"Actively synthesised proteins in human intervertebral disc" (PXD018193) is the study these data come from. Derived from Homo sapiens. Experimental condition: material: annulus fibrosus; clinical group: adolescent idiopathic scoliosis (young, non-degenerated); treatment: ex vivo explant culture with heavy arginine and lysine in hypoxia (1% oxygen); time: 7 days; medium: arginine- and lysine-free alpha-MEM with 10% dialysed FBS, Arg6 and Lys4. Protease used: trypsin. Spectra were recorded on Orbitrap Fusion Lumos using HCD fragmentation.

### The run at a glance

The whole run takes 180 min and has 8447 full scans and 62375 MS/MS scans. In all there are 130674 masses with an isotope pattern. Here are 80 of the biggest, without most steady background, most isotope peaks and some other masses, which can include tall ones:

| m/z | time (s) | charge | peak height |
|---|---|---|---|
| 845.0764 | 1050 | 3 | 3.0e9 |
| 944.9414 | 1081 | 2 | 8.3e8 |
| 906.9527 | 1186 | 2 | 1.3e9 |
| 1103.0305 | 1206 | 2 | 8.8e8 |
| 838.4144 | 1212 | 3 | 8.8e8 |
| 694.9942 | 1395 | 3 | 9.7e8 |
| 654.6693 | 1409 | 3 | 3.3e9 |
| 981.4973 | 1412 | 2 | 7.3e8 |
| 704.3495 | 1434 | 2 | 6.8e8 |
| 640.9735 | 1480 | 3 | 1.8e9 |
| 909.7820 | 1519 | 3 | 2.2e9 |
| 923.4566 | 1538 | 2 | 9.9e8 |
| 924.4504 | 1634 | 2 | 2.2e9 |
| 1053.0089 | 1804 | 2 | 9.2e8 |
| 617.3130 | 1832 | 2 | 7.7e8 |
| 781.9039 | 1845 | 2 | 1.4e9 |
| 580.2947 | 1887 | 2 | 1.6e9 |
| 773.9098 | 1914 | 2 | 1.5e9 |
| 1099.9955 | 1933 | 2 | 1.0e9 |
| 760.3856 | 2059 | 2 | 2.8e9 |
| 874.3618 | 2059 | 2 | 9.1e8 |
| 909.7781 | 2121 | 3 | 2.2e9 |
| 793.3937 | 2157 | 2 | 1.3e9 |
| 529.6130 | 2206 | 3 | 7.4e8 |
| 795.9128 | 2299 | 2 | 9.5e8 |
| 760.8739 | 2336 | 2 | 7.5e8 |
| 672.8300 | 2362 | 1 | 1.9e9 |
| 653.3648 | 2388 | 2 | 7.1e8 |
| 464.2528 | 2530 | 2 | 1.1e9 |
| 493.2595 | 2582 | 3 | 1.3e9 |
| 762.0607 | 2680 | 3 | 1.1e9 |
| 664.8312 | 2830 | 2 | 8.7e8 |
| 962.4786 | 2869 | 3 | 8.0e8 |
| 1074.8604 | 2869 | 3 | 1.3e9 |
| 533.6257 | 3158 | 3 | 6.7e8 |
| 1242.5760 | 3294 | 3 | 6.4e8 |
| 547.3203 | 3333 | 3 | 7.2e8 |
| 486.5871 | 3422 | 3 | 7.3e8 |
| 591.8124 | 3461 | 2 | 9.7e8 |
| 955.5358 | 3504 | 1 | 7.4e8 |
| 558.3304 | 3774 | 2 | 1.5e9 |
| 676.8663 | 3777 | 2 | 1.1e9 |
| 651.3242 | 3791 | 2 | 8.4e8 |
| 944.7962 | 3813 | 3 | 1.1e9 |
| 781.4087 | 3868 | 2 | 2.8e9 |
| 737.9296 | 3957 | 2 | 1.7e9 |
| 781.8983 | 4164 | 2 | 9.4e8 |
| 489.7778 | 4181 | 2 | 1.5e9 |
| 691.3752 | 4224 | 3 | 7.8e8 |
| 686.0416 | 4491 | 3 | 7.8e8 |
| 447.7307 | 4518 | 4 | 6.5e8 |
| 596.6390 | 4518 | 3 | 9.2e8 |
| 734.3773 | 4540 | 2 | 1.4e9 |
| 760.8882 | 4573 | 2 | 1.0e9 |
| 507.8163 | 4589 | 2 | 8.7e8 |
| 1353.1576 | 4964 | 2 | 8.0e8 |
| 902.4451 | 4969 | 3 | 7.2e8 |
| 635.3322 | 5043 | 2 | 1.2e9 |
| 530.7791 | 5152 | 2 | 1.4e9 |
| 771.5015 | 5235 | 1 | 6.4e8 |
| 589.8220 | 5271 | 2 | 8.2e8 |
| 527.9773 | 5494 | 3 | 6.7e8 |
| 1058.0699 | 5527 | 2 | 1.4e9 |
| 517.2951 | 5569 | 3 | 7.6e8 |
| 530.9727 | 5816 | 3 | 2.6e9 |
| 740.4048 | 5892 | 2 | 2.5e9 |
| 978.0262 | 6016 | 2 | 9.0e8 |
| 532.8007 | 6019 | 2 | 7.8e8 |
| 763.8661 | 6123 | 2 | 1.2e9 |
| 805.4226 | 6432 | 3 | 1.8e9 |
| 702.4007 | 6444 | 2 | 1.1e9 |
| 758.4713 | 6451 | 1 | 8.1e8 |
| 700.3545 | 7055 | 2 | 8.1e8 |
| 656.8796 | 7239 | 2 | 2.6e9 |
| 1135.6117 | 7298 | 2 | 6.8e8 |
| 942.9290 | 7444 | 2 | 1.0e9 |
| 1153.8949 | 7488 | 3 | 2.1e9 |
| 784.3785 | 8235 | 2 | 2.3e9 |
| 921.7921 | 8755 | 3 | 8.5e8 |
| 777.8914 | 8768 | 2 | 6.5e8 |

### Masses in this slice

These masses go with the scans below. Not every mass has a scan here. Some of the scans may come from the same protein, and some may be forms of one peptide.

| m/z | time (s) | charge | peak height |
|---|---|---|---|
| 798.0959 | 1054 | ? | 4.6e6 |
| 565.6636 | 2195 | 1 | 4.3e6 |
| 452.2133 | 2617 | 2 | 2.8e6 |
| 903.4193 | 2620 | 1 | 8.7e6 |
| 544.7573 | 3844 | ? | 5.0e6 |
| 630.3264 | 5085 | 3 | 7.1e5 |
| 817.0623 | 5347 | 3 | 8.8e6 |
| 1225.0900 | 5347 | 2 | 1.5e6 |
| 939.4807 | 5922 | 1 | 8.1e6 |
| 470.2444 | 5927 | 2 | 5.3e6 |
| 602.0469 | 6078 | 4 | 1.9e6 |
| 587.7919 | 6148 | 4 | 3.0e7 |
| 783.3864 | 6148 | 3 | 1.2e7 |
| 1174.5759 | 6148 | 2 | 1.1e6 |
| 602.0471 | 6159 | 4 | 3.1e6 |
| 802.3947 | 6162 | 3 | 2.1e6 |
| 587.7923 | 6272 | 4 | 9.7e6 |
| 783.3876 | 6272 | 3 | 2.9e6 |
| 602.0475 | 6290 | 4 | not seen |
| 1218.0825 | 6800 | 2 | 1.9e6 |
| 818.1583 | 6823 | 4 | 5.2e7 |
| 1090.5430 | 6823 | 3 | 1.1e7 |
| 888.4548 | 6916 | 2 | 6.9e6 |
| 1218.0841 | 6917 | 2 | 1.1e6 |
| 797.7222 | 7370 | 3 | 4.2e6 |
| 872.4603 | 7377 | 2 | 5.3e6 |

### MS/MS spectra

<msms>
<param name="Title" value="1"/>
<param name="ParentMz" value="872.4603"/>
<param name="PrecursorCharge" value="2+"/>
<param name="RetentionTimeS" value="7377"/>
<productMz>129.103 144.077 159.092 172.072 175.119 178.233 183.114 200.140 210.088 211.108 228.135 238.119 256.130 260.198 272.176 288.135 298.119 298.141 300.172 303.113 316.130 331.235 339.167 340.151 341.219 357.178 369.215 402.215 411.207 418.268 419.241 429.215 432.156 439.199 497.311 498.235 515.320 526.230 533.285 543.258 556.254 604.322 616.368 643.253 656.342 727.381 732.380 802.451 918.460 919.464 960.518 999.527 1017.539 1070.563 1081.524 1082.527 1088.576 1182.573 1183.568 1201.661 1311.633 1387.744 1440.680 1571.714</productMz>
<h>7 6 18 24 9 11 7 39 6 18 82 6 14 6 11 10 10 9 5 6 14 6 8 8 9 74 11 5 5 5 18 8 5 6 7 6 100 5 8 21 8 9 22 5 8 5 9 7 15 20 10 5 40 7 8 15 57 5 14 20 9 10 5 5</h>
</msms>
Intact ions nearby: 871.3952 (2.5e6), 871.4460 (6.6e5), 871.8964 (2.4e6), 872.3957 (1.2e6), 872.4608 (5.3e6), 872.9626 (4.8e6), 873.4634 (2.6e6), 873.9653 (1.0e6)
Marked peaks:
ion	m/z
y(2)	260.198
y(3)	331.235
y(4)	418.268
y(5)	515.320
y(6)	616.368
y(7)	802.451
y(9)	960.518
y(10)	1017.539
y(11)	1088.576
y(12)	1201.661
y(13)	1387.744
b(2)	228.135
b(3)	357.178
b(4)	543.258
b(5)	656.342
b(6)	727.381
y(1)-18	129.103
y(5)-18	497.311
y(10)-18	999.527
y(11)-18	1070.563
b(2)-17	211.108
b(3)-18	339.167
b(3)-17	340.151
b(4)-17	526.230
a(2)	200.140
int(PSA-18)	238.119
int(PSA)	256.130
int(WI-28)	272.176
int(TW)	288.135
int(EW-18)	298.119
int(WI)	300.172
int(EW)	316.130
int(PSAL)	369.215
int(LEW-18)	411.207
int(LEW)	429.215
imm. W	159.092
Suggested sequence: NLEWIAGGTWTPSALK (confidence 99%)
Source protein: Collagen alpha-2(VI) chain (COL6A2, P12110)

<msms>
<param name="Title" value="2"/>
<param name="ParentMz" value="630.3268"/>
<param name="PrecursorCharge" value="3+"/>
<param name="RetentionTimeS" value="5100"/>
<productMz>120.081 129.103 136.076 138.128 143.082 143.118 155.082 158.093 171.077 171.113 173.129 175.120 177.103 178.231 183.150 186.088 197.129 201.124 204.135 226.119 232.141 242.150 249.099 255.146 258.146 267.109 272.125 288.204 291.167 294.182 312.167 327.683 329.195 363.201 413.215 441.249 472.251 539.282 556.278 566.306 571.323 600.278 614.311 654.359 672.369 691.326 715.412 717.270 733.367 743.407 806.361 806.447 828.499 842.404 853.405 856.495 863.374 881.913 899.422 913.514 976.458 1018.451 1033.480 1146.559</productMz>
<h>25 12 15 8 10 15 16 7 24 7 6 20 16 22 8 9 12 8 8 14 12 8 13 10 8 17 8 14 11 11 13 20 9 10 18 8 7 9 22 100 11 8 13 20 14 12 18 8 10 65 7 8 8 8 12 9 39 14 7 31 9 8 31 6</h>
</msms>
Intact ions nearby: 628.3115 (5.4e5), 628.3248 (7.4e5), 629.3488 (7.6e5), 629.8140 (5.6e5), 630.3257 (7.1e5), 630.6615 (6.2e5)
Marked peaks:
ion	m/z
y(3)	413.215
y(5)	691.326
y(7)	863.374
y(8)	976.458
y(9)	1033.480
y(10)	1146.559
b(4)	472.251
b(5)	571.323
b(6)	672.369
b(7)	743.407
b(8)	856.495
b(9)	913.514
y(1)-18	129.103
y(2)-18	258.146
b(3)-18^2	177.103
b(6)-18	654.359
b(6)-18^2	327.683
b(7)-18^2	363.201
a(7)	715.412
a(8)	828.499
int(AIG)	242.150
imm. F	120.081
Suggested sequence: RDVTVTAIGIGDMFHEK (confidence 99%)
Source protein: Collagen alpha-2(VI) chain (COL6A2, P12110)

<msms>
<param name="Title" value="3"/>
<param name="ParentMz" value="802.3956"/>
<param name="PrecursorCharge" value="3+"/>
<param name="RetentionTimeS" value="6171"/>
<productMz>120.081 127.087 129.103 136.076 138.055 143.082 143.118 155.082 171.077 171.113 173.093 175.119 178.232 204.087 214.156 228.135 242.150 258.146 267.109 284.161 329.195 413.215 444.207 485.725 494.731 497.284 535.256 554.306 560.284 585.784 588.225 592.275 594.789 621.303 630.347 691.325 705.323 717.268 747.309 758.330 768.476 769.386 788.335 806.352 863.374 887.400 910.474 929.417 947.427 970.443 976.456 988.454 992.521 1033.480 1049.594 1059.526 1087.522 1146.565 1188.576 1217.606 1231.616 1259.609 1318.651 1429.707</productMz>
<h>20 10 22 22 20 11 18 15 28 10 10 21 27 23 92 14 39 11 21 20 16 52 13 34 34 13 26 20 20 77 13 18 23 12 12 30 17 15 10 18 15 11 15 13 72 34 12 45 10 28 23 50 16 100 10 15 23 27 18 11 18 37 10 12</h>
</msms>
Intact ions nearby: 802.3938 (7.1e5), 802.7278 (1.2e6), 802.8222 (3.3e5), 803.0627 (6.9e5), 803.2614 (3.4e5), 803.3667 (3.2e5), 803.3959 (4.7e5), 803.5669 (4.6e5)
Compared with scan 2, this peptide measures about 516.21 Da heavier. Shared peaks include that scan's y(3), y(5), y(7), y(8), y(9) and y(10). Moved by the same mass: that scan's b(4) to 988.454 (b(8) here), b(5) to 1087.522 (b(9) here), b(6) to 1188.576 (b(10) here), b(7) to 1259.609 (b(11) here), b(9) to 1429.707 (b(13) here).
Marked peaks:
ion	m/z
y(3)	413.215
y(4)	560.284
y(5)	691.325
y(6)	806.352
y(7)	863.374
y(8)	976.456
y(9)	1033.480
y(10)	1146.565
y(11)	1217.606
y(12)	1318.651
b(2)	242.150
b(6)	788.335
b(7)	887.400
b(7)^2	444.207
b(8)	988.454
b(8)^2	494.731
b(9)	1087.522
b(10)	1188.576
b(10)^2	594.789
b(11)	1259.609
b(13)	1429.707
y(1)-18	129.103
y(2)-18	258.146
b(8)-18	970.443
b(8)-18^2	485.725
b(9)-18^2	535.256
b(10)-18^2	585.784
b(11)-18^2	621.303
a(2)	214.156
a(9)	1059.526
a(11)	1231.616
int(IG-28)	143.118
int(TA-18)	155.082
int(IG)	171.113
int(TA)	173.093
int(GIG)	228.135
int(HE)	267.109
imm. F	120.081
Suggested sequence: [Carbamidomethyl]-ALC[Carbamidomethyl]DRDVTVTAIGIGDMFHEK (confidence 70%)
Source protein: Collagen alpha-2(VI) chain (COL6A2, P12110), if the peptide is right

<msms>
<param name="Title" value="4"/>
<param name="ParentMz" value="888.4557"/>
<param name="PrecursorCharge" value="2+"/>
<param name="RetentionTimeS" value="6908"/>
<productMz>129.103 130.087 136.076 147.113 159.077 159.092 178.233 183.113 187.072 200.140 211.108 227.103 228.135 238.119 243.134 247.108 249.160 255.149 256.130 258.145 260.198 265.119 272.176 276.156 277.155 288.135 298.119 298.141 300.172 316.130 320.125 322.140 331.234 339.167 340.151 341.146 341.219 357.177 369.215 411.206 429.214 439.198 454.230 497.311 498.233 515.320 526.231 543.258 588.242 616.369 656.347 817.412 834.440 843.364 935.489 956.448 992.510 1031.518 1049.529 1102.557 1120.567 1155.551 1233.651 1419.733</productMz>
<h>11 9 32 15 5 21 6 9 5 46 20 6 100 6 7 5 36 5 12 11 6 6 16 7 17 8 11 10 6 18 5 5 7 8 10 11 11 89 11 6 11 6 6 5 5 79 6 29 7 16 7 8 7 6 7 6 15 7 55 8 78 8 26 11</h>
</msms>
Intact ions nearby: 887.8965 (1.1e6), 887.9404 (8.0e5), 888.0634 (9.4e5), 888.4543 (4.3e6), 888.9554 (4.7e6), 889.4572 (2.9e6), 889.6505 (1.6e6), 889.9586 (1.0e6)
Relative to scan 1, the neutral mass is about 31.99 Da heavier. Recurring here: that scan's b(2), b(3), b(4), b(5), y(2), y(3), y(5) and y(6). Moved by the same mass: that scan's y(7) to 834.440, y(9) to 992.510, y(10) to 1049.529, y(11) to 1120.567, y(12) to 1233.651.
Marked peaks:
ion	m/z
y(1)	147.113
y(2)	260.198
y(3)	331.234
y(5)	515.320
y(6)	616.369
y(7)	834.440
y(8)	935.489
y(9)	992.510
y(10)	1049.529
y(11)	1120.567
y(12)	1233.651
y(13)	1419.733
b(2)	228.135
b(3)	357.177
b(4)	543.258
b(5)	656.347
y(1)-18	129.103
y(1)-17	130.087
y(5)-18	497.311
y(7)-17	817.412
y(10)-18	1031.518
y(11)-18	1102.557
b(2)-17	211.108
b(3)-18	339.167
b(3)-17	340.151
b(4)-17	526.231
a(2)	200.140
int(GT)	159.077
int(PSA-18)	238.119
int(LE)	243.134
int(PSA)	256.130
int(WI-28)	272.176
int(EW-28)	288.135
int(EW-18)	298.119
int(WI)	300.172
int(EW)	316.130
int(TW[Dioxidation])	320.125
int(PSAL)	369.215
int(LEW-18)	411.206
int(LEW)	429.214
imm. W	159.092
Suggested sequence: NLEWIAGGTW[Dioxidation]TPSALK (confidence 90%)
Source protein: Collagen alpha-2(VI) chain (COL6A2, P12110)

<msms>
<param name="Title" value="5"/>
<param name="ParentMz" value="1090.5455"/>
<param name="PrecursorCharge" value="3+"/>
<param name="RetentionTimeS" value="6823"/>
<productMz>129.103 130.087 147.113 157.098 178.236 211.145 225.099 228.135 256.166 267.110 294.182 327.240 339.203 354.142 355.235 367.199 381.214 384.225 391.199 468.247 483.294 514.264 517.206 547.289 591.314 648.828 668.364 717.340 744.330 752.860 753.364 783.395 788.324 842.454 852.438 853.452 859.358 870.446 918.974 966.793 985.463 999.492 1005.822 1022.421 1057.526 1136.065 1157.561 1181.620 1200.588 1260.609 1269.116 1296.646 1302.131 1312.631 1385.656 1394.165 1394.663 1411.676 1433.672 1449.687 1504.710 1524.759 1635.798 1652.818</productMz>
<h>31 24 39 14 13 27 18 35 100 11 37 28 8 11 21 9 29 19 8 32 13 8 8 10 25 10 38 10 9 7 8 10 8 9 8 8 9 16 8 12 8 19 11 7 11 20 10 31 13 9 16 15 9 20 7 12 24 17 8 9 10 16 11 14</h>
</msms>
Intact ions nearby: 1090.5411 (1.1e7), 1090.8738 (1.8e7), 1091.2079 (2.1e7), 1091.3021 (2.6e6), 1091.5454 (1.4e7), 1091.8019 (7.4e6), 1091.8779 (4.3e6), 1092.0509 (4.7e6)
Marked peaks:
ion	m/z
y(1)	147.113
y(2)	294.182
y(3)	381.214
y(4)	468.247
y(6)	668.364
y(7)	783.395
y(10)	1181.620
y(10)^2	591.314
y(11)	1296.646
y(11)^2	648.828
y(12)	1411.676
y(13)	1524.759
y(14)	1652.818
y(16)^2	918.974
y(20)^2	1136.065
y(21)^2	1200.588
y(22)^2	1269.116
y(23)^2	1312.631
y(24)^2	1394.165
b(2)	157.098
b(3)	256.166
b(4)	355.235
b(5)	483.294
b(8)	870.446
b(9)	999.492
b(11)	1157.561
b(13)	1433.672
b(13)^2	717.340
b(14)	1504.710
b(14)^2	752.860
y(1)-17	130.087
y(14)-17	1635.798
y(22)-17^2	1260.609
y(24)-17^2	1385.656
y(25)-17^2	1449.687
b(8)-18	852.438
a(2)	129.103
a(4)	327.240
a(8)	842.454
int(SH)	225.099
int(VQ)	228.135
int(HE)	267.110
int(SHE)	354.142
int(GVVQ)	384.225
int(VQY)	391.199
int(DERI)	514.264
int(YSHE)	517.206
b(14)^2 13C	753.364
y(24)^2 13C	1394.663
Suggested sequence: VGVVQYSHEGTFEAIQLDDERIDSLSSFK (confidence 99%)
Source protein: Collagen alpha-2(VI) chain (COL6A2, P12110)

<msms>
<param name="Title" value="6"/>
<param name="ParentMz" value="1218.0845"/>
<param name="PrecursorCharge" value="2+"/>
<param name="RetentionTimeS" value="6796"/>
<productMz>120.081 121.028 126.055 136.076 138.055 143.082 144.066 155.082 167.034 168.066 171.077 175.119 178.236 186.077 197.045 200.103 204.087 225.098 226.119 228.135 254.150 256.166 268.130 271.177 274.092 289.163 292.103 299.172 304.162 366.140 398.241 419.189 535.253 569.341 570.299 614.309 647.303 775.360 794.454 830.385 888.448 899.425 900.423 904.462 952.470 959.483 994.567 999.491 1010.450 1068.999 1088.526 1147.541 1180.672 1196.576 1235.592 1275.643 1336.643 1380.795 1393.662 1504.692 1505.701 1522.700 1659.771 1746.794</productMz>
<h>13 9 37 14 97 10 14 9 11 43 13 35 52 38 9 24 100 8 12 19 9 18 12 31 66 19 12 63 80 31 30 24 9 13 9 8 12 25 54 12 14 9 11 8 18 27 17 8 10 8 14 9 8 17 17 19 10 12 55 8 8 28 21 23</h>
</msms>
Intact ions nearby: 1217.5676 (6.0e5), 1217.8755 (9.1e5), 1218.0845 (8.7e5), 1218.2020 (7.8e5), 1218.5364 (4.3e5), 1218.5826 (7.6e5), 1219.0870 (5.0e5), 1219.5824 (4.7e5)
Marked peaks:
ion	m/z
y(1)	175.119
y(2)	304.162
y(3)	419.189
y(5)	647.303
y(6)	775.360
y(7)	888.448
y(8)	959.483
y(9)	1088.526
y(10)	1235.592
y(11)	1336.643
y(12)	1393.662
y(13)	1522.700
y(14)	1659.771
y(14)^2	830.385
y(15)	1746.794
y(18)^2	1068.999
b(1)	143.082
b(2)	200.103
b(3)	299.172
b(4)	398.241
y(13)-18	1504.692
y(17)-18^2	1010.450
a(3)	271.177
int(SH)	225.098
int(VQ)	228.135
int(GVV)	256.166
imm. F	120.081
imm. Y	136.076
y(13)-18 13C	1505.701
Suggested sequence: [Carbamyl]-VGVVQYSHEGTFEAIQLDDER (confidence 90%)
Source protein: Collagen alpha-2(VI) chain (COL6A2, P12110)

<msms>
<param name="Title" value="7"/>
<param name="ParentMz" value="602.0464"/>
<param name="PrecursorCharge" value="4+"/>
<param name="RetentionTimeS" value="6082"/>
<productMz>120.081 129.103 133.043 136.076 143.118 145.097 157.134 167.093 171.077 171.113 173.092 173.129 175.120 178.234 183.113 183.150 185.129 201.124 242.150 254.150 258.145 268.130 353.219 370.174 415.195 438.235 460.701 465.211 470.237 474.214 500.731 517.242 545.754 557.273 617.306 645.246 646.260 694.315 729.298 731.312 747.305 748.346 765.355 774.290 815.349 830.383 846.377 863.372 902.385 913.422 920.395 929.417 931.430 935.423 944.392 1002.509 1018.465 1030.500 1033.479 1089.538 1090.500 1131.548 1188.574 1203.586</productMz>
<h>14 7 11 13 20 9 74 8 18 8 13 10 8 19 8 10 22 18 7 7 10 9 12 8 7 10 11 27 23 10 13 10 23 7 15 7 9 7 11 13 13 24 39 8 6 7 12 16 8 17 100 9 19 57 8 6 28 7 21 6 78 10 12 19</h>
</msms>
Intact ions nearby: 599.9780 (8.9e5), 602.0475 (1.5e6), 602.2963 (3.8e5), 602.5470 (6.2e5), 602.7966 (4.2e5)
Marked peaks:
ion	m/z
y(3)	470.237
y(4)	617.306
y(5)	748.346
y(6)	863.372
y(7)	920.395
y(7)^2	460.701
y(8)	1033.479
y(8)^2	517.242
y(9)	1090.500
y(9)^2	545.754
y(10)	1203.586
b(2)	185.129
b(6)	731.312
b(7)	830.383
b(8)	931.430
b(9)	1030.500
b(10)	1131.548
y(1)-18	129.103
y(2)-18	258.145
y(7)-18	902.385
b(8)-18	913.422
b(10)-18^2	557.273
a(2)	157.134
a(9)	1002.509
int(IG-28)	143.118
int(TA-28)	145.097
int(IG)	171.113
int(TA)	173.092
int(VT-28)	173.129
int(VT-18)	183.113
int(VT)	201.124
int(AIG)	242.150
imm. F	120.081
imm. C(cam)	133.043
Suggested sequence: ALC[Carbamidomethyl]DRDVTVTAIGIGDMFH[Carbamidomethyl]EK (confidence 75%)
Source protein: Collagen alpha-2(VI) chain (COL6A2, P12110), if the peptide is right

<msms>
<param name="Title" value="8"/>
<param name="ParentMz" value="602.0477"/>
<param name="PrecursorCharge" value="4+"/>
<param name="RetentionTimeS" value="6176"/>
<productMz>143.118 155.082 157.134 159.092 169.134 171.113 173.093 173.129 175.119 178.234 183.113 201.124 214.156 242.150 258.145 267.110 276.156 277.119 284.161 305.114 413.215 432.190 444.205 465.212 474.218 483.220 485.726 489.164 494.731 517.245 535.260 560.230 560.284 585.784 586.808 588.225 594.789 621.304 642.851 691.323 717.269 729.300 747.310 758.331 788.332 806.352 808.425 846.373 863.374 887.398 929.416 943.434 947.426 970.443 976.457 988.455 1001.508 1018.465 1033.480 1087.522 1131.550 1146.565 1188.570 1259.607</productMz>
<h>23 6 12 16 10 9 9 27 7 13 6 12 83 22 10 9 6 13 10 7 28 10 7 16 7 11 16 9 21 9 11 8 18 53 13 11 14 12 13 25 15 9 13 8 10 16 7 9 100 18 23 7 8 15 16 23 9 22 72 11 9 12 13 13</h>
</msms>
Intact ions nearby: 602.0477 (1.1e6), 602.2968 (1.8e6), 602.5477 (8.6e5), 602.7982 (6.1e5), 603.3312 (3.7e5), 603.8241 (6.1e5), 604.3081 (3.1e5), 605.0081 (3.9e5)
Against scan 2, this peptide measures about 516.20 Da heavier. Recurring here: that scan's y(3), y(5), y(7), y(8), y(9) and y(10). Shifted by that mass: scan 2's b(4) to 988.455 (b(8) here), b(5) to 1087.522 (b(9) here), b(6) to 1188.570 (b(10) here), b(7) to 1259.607 (b(11) here).
Marked peaks:
ion	m/z
y(2)	276.156
y(3)	413.215
y(4)	560.284
y(5)	691.323
y(6)	806.352
y(7)	863.374
y(7)^2	432.190
y(8)	976.457
y(9)	1033.480
y(9)^2	517.245
y(10)	1146.565
b(2)	242.150
b(6)	788.332
b(7)	887.398
b(7)^2	444.205
b(8)	988.455
b(8)^2	494.731
b(9)	1087.522
b(10)	1188.570
b(10)^2	594.789
b(11)	1259.607
y(2)-18	258.145
b(8)-18	970.443
b(8)-18^2	485.726
b(9)-18^2	535.260
b(10)-18^2	585.784
b(11)-18^2	621.304
a(2)	214.156
int(IG-28)	143.118
int(TA-18)	155.082
int(IG)	171.113
int(TA)	173.093
int(VT-28)	173.129
int(VT-18)	183.113
int(VT)	201.124
int(HE)	267.110
Suggested sequence: [Carbamidomethyl]-ALC[Carbamidomethyl]DRDVTVTAIGIGDMFHEK (confidence 60%)
Source protein: Collagen alpha-2(VI) chain (COL6A2, P12110), if the peptide is right

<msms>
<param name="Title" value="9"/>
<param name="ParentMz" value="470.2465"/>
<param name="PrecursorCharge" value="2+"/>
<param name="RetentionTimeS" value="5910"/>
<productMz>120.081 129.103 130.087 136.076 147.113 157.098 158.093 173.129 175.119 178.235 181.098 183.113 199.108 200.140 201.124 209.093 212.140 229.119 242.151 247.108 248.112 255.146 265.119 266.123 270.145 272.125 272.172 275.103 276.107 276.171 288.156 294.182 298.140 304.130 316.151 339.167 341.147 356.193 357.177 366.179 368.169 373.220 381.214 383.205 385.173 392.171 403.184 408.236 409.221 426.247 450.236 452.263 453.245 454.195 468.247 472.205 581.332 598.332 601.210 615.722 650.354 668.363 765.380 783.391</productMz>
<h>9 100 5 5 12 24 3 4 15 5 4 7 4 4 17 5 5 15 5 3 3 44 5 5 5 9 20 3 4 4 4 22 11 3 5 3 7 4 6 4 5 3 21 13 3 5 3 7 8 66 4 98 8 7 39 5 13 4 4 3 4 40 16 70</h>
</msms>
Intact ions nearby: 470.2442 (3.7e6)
Relative to scan 5, the neutral mass is about 2330.14 Da lighter. Recurring here: that scan's y(1), y(2), y(3), y(4), y(6) and y(7).
Marked peaks:
ion	m/z
y(1)	147.113
y(2)	294.182
y(3)	381.214
y(4)	468.247
y(5)	581.332
y(6)	668.363
y(7)	783.391
b(1)	157.098
b(2)	272.125
y(1)-17	130.087
y(2)-18	276.171
y(4)-18	450.236
y(6)-18	650.354
y(7)-18	765.380
b(3)-18	341.147
a(1)	129.103
int(SL-28)	173.129
int(SL-18)	183.113
int(SL)	201.124
int(SLS-18)	270.145
int(SLS)	288.156
int(DSL-18)	298.140
int(DSL)	316.151
int(DSLS)	403.184
imm. F	120.081
Suggested sequence: [Carbamyl]-IDSLSSFK (confidence 85%)
Source protein: Collagen alpha-2(VI) chain (COL6A2, P12110)

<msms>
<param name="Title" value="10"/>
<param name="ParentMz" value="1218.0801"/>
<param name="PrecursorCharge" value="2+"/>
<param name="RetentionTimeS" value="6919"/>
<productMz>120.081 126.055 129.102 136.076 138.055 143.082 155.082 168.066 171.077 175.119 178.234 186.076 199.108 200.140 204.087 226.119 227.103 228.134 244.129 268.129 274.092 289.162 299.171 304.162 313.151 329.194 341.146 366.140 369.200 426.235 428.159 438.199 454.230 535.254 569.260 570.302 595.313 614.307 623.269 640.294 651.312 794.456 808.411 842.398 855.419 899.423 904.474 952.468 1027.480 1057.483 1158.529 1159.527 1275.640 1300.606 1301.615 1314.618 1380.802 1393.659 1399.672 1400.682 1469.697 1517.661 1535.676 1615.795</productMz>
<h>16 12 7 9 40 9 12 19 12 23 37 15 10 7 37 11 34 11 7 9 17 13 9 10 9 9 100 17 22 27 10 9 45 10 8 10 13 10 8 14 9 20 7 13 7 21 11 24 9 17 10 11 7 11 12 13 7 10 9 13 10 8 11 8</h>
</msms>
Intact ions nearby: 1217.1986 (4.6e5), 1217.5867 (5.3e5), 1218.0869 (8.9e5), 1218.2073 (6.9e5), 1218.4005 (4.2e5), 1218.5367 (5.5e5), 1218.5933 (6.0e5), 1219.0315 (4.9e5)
Marked peaks: nothing assigned
Suggested sequence: not identified

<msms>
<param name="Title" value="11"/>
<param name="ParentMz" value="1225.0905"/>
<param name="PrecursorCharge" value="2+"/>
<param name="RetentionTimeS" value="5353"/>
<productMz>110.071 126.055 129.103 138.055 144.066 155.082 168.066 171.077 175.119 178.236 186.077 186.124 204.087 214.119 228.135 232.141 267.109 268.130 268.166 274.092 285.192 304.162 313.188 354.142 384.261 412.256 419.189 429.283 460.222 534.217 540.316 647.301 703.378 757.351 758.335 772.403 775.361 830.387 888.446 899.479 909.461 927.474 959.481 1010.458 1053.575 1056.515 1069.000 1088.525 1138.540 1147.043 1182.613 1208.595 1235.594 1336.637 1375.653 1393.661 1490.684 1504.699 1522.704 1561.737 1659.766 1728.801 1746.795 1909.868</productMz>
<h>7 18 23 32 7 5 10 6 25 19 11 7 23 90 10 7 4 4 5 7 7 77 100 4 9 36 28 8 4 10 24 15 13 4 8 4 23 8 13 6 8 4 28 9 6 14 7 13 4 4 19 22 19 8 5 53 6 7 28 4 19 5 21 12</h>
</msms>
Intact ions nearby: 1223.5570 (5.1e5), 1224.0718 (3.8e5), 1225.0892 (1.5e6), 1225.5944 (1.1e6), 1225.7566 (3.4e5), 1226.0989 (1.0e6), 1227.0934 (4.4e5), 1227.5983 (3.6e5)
Against scan 6, this peptide measures about 14.01 Da heavier. Recurring here: that scan's y(10), y(11), y(12), y(13), y(14), y(14)^2, y(15) and y(18)^2. Moved by the same mass: scan 6's b(2) to 214.119, b(3) to 313.188, b(4) to 412.256.
Marked peaks:
ion	m/z
y(1)	175.119
y(2)	304.162
y(3)	419.189
y(4)	534.217
y(5)	647.301
y(6)	775.361
y(7)	888.446
y(8)	959.481
y(9)	1088.525
y(10)	1235.594
y(11)	1336.637
y(12)	1393.661
y(13)	1522.704
y(14)	1659.766
y(14)^2	830.387
y(15)	1746.795
y(16)	1909.868
y(18)^2	1069.000
y(20)^2	1147.043
b(2)	214.119
b(3)	313.188
b(4)	412.256
b(5)	540.316
b(6)	703.378
b(8)	927.474
b(9)	1056.515
b(13)	1490.684
b(14)	1561.737
y(6)-18	757.351
y(6)-17	758.335
y(12)-18	1375.653
y(13)-18	1504.699
y(15)-18	1728.801
y(17)-18^2	1010.458
y(20)-17^2	1138.540
b(7)-18	772.403
b(8)-18	909.461
a(1)	129.103
a(2)	186.124
a(3)	285.192
a(4)	384.261
a(8)	899.479
int(VQ)	228.135
int(HE)	267.109
int(SHE)	354.142
imm. H	110.071
Suggested sequence: [Carbamidomethyl]-VGVVQYSHEGTFEAIQLDDER (confidence 90%)
Source protein: Collagen alpha-2(VI) chain (COL6A2, P12110)

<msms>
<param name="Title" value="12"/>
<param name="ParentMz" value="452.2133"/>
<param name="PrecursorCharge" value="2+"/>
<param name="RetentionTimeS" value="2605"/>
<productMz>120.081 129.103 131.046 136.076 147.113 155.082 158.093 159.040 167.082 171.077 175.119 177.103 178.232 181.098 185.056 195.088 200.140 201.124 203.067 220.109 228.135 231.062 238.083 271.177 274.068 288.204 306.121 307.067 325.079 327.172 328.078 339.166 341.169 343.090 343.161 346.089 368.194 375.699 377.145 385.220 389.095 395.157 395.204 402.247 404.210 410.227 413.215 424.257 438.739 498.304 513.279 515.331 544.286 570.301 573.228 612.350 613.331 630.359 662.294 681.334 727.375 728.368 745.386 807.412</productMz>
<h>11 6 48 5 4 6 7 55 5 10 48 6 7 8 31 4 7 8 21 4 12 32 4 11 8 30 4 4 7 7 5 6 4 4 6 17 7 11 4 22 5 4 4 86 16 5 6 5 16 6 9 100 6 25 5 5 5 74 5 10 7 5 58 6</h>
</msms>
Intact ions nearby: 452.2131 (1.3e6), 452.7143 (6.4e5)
Marked peaks:
ion	m/z
y(1)	175.119
y(2)	288.204
y(3)	402.247
y(4)	515.331
y(5)	630.359
y(6)	745.386
b(1)	159.040
b(2)	274.068
b(3)	389.095
y(1)-17	158.093
y(2)-17	271.177
y(3)-17	385.220
y(4)-17	498.304
y(5)-18	612.350
y(5)-17	613.331
y(6)-18	727.375
a(1)	131.046
int(LN-28)	200.140
int(DD-28)	203.067
int(LN)	228.135
int(DD)	231.062
int(DLN)	343.161
Suggested sequence: [Carbamyl]-DDDLNLR (confidence 90%)
Source protein: Collagen alpha-2(VI) chain (COL6A2, P12110)

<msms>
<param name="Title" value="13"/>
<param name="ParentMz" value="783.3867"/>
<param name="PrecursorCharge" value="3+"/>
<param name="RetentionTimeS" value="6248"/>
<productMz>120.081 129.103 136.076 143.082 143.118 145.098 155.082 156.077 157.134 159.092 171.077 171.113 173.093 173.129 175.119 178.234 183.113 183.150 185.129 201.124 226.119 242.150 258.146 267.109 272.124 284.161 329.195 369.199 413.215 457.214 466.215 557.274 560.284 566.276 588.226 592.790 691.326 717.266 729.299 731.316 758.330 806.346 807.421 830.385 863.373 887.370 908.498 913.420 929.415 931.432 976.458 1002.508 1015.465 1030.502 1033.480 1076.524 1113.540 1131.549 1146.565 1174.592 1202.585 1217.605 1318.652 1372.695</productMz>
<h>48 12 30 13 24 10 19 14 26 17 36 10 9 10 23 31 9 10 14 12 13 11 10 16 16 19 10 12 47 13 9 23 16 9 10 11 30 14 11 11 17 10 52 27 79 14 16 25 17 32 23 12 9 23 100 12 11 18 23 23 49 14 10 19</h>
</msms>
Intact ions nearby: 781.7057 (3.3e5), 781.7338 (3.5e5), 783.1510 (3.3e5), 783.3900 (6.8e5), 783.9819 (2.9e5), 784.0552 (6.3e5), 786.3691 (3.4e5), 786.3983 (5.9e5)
Compared with scan 2, the neutral mass is about 459.18 Da heavier. Recurring here: that scan's y(3), y(5), y(7), y(8), y(9) and y(10). Moved by the same mass: that scan's b(4) to 931.432 (b(8) here), b(5) to 1030.502 (b(9) here), b(6) to 1131.549 (b(10) here), b(7) to 1202.585 (b(11) here), b(9) to 1372.695 (b(13) here).
Marked peaks:
ion	m/z
y(3)	413.215
y(4)	560.284
y(5)	691.326
y(6)	806.346
y(7)	863.373
y(8)	976.458
y(9)	1033.480
y(10)	1146.565
y(11)	1217.605
y(12)	1318.652
y(18)^2	1002.508
b(2)	185.129
b(6)	731.316
b(7)	830.385
b(8)	931.432
b(9)	1030.502
b(10)	1131.549
b(10)^2	566.276
b(11)	1202.585
b(13)	1372.695
y(1)-18	129.103
y(2)-18	258.146
y(9)-18	1015.465
b(8)-18	913.420
b(8)-18^2	457.214
b(10)-18	1113.540
b(10)-18^2	557.274
b(11)-18^2	592.790
a(2)	157.134
a(11)	1174.592
int(IG-28)	143.118
int(TA-28)	145.098
int(TA-18)	155.082
int(IG)	171.113
int(TA)	173.093
int(VT-28)	173.129
int(VT-18)	183.113
int(VT)	201.124
int(AIG)	242.150
int(HE)	267.109
imm. F	120.081
Suggested sequence: ALC[Carbamidomethyl]DRDVTVTAIGIGDMFHEK (confidence 99%)
Source protein: Collagen alpha-2(VI) chain (COL6A2, P12110)

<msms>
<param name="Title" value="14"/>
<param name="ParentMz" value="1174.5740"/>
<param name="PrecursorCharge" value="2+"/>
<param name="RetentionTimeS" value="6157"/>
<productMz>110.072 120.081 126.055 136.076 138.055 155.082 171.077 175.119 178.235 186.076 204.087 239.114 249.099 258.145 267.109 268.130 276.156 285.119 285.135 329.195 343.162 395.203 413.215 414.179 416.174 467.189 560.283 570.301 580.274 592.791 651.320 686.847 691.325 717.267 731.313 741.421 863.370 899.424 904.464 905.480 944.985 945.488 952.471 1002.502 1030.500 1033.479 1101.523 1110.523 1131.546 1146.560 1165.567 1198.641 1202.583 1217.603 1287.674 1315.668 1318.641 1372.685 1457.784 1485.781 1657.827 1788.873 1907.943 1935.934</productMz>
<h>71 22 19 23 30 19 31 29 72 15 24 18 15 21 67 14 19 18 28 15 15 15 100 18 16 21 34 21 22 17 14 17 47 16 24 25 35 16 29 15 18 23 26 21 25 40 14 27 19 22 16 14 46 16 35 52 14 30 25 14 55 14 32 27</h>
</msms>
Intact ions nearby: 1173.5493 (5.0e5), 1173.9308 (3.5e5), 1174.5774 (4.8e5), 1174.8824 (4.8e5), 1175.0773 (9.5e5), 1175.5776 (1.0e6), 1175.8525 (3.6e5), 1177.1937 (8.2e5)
The same neutral mass as scan 13, at another charge, but 2 min earlier. The peaks in common include that scan's y(4), y(5), y(7), y(9), y(10), y(11), y(12) and y(18)^2.
Marked peaks:
ion	m/z
y(2)	276.156
y(3)	413.215
y(4)	560.283
y(5)	691.325
y(7)	863.370
y(9)	1033.479
y(10)	1146.560
y(11)	1217.603
y(12)	1318.641
y(17)^2	944.985
y(18)^2	1002.502
b(6)	731.313
b(9)	1030.500
b(10)	1131.546
b(11)	1202.583
b(12)	1315.668
b(13)	1372.685
b(13)^2	686.847
b(14)	1485.781
b(16)	1657.827
b(17)	1788.873
b(18)	1935.934
b(20)^2	1101.523
y(2)-18	258.145
y(3)-18	395.203
y(12)-17^2	651.320
b(11)-18^2	592.791
a(12)	1287.674
a(14)	1457.784
a(18)	1907.943
precursor-18^2	1165.567
int(HE-28)	239.114
int(HE-18)	249.099
int(HE)	267.109
int(FH)	285.135
int(GIGD)	343.162
int(FHE)	414.179
int(MFH)	416.174
imm. H	110.072
imm. F	120.081
y(17)^2 13C	945.488
Suggested sequence: ALC[Carbamidomethyl]DRDVTVTAIGIGDMFHEK (confidence 99%)
Source protein: Collagen alpha-2(VI) chain (COL6A2, P12110)

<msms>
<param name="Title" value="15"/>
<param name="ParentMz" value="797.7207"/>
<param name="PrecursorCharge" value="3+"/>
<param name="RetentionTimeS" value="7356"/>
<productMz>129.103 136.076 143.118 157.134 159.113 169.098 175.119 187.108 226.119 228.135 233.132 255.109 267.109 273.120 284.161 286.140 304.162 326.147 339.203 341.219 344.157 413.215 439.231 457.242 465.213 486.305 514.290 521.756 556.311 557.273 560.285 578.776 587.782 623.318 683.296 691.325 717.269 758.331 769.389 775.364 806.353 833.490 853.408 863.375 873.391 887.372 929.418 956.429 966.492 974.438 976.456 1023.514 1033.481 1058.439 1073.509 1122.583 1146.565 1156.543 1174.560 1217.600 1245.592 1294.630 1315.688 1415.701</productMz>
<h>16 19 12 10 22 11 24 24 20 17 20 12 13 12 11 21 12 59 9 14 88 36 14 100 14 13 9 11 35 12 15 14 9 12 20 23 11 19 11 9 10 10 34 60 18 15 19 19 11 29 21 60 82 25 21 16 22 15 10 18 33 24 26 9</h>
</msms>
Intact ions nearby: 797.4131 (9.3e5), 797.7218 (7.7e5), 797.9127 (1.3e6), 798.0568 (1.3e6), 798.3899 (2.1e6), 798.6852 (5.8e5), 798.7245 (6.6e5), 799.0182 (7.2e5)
Relative to scan 13, this peptide measures about 43.00 Da heavier. Recurring here: that scan's y(4), y(5), y(6), y(7), y(8), y(9), y(10) and y(11). Moved by the same mass: scan 13's b(2) to 228.135, b(7) to 873.391, b(8) to 974.438, b(9) to 1073.509, b(10) to 1174.560.
Marked peaks:
ion	m/z
y(3)	413.215
y(4)	560.285
y(5)	691.325
y(6)	806.353
y(7)	863.375
y(8)	976.456
y(9)	1033.481
y(10)	1146.565
y(11)	1217.600
b(2)	228.135
b(7)	873.391
b(8)	974.438
b(9)	1073.509
b(10)	1174.560
b(10)^2	587.782
b(11)	1245.592
b(13)	1415.701
y(1)-18	129.103
b(8)-18	956.429
b(10)-18	1156.543
b(10)-18^2	578.776
int(IGD)	286.140
int(IGIG)	341.219
Suggested sequence: [Carbamyl]-ALC[Carbamidomethyl]DRDVTVTAIGIGDMFHEK (confidence 65%)
Source protein: Collagen alpha-2(VI) chain (COL6A2, P12110), if the peptide is right

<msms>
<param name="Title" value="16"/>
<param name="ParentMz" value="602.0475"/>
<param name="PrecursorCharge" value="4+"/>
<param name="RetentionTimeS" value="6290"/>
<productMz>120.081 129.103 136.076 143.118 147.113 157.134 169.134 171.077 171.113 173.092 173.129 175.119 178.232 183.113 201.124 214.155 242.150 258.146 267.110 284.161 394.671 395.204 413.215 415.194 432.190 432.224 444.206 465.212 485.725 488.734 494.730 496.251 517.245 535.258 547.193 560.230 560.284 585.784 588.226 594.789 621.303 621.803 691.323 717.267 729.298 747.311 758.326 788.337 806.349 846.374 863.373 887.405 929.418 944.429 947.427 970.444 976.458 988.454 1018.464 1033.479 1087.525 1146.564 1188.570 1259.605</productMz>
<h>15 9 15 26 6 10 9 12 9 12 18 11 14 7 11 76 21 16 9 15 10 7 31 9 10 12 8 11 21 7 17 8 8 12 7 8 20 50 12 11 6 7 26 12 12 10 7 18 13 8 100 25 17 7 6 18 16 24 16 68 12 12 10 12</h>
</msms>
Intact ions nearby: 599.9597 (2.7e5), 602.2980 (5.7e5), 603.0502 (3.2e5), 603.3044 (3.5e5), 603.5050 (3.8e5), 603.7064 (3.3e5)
Against scan 13, the neutral mass is about 57.02 Da heavier. Recurring here: that scan's y(3), y(4), y(5), y(6), y(7), y(8), y(9) and y(10). Moved by the same mass: that scan's b(2) to 242.150, b(6) to 788.337, b(7) to 887.405, b(8) to 988.454, b(9) to 1087.525.
Marked peaks:
ion	m/z
y(1)	147.113
y(3)	413.215
y(4)	560.284
y(5)	691.323
y(6)	806.349
y(7)	863.373
y(7)^2	432.190
y(8)	976.458
y(8)^2	488.734
y(9)	1033.479
y(9)^2	517.245
y(10)	1146.564
b(2)	242.150
b(6)	788.337
b(6)^2	394.671
b(7)	887.405
b(7)^2	444.206
b(8)	988.454
b(8)^2	494.730
b(9)	1087.525
b(10)	1188.570
b(10)^2	594.789
b(11)	1259.605
y(1)-18	129.103
y(2)-18	258.146
y(3)-18	395.204
b(8)-18	970.444
b(8)-18^2	485.725
b(9)-18^2	535.258
b(10)-18^2	585.784
b(11)-18^2	621.303
a(2)	214.155
int(IG-28)	143.118
int(IG)	171.113
int(TA)	173.092
int(VT-28)	173.129
int(VT-18)	183.113
int(VT)	201.124
int(HE)	267.110
int(C[Carbamidomethyl]DRD)	547.193
imm. F	120.081
b(11)-18^2 13C	621.803
Suggested sequence: [Carbamidomethyl]-ALC[Carbamidomethyl]DRDVTVTAIGIGDMFHEK (confidence 60%)
Source protein: Collagen alpha-2(VI) chain (COL6A2, P12110), if the peptide is right

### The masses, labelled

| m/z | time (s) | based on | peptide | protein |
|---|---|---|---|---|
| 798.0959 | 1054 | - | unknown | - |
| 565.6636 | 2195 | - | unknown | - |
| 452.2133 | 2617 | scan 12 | [Carbamyl]-DDDLNLR | COL6A2 |
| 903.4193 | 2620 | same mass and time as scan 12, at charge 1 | [Carbamyl]-DDDLNLR | COL6A2 |
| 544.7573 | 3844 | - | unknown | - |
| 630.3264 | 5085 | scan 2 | RDVTVTAIGIGDMFHEK | COL6A2 |
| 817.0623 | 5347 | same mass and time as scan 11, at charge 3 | [Carbamidomethyl]-VGVVQYSHEGTFEAIQLDDER | COL6A2 |
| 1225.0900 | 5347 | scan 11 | [Carbamidomethyl]-VGVVQYSHEGTFEAIQLDDER | COL6A2 |
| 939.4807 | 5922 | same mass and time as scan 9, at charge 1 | [Carbamyl]-IDSLSSFK | COL6A2 |
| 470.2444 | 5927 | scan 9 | [Carbamyl]-IDSLSSFK | COL6A2 |
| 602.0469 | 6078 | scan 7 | ALC[Carbamidomethyl]DRDVTVTAIGIGDMFH[Carbamidomethyl]EK (uncertain) | COL6A2, if the peptide is right |
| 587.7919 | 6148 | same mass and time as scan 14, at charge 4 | ALC[Carbamidomethyl]DRDVTVTAIGIGDMFHEK | COL6A2 |
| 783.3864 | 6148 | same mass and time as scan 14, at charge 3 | ALC[Carbamidomethyl]DRDVTVTAIGIGDMFHEK | COL6A2 |
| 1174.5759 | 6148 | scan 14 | ALC[Carbamidomethyl]DRDVTVTAIGIGDMFHEK | COL6A2 |
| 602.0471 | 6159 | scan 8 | [Carbamidomethyl]-ALC[Carbamidomethyl]DRDVTVTAIGIGDMFHEK (uncertain) | COL6A2, if the peptide is right |
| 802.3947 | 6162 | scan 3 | [Carbamidomethyl]-ALC[Carbamidomethyl]DRDVTVTAIGIGDMFHEK (uncertain) | COL6A2, if the peptide is right |
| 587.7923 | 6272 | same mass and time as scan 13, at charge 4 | ALC[Carbamidomethyl]DRDVTVTAIGIGDMFHEK | COL6A2 |
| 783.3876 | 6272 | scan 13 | ALC[Carbamidomethyl]DRDVTVTAIGIGDMFHEK | COL6A2 |
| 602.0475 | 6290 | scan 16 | [Carbamidomethyl]-ALC[Carbamidomethyl]DRDVTVTAIGIGDMFHEK (uncertain) | COL6A2, if the peptide is right |
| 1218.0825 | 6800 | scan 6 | [Carbamyl]-VGVVQYSHEGTFEAIQLDDER | COL6A2 |
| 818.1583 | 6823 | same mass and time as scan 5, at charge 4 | VGVVQYSHEGTFEAIQLDDERIDSLSSFK | COL6A2 |
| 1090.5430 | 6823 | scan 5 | VGVVQYSHEGTFEAIQLDDERIDSLSSFK | COL6A2 |
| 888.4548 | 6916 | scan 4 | NLEWIAGGTW[Dioxidation]TPSALK | COL6A2 |
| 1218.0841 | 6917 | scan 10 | unknown | - |
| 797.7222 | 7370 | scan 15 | [Carbamyl]-ALC[Carbamidomethyl]DRDVTVTAIGIGDMFHEK (uncertain) | COL6A2, if the peptide is right |
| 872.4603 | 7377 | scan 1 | NLEWIAGGTWTPSALK | COL6A2 |

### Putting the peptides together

- Scans 1, 2, 4, 5, 6, 9, 11, 12, 13 and 14: 7 peptides of Collagen alpha-2(VI) chain (COL6A2, P12110). These scans cover residues 660-688, 693-708 and 739-766 of its 1019 residues. Scans 3, 7, 8, 15 and 16 may belong here too.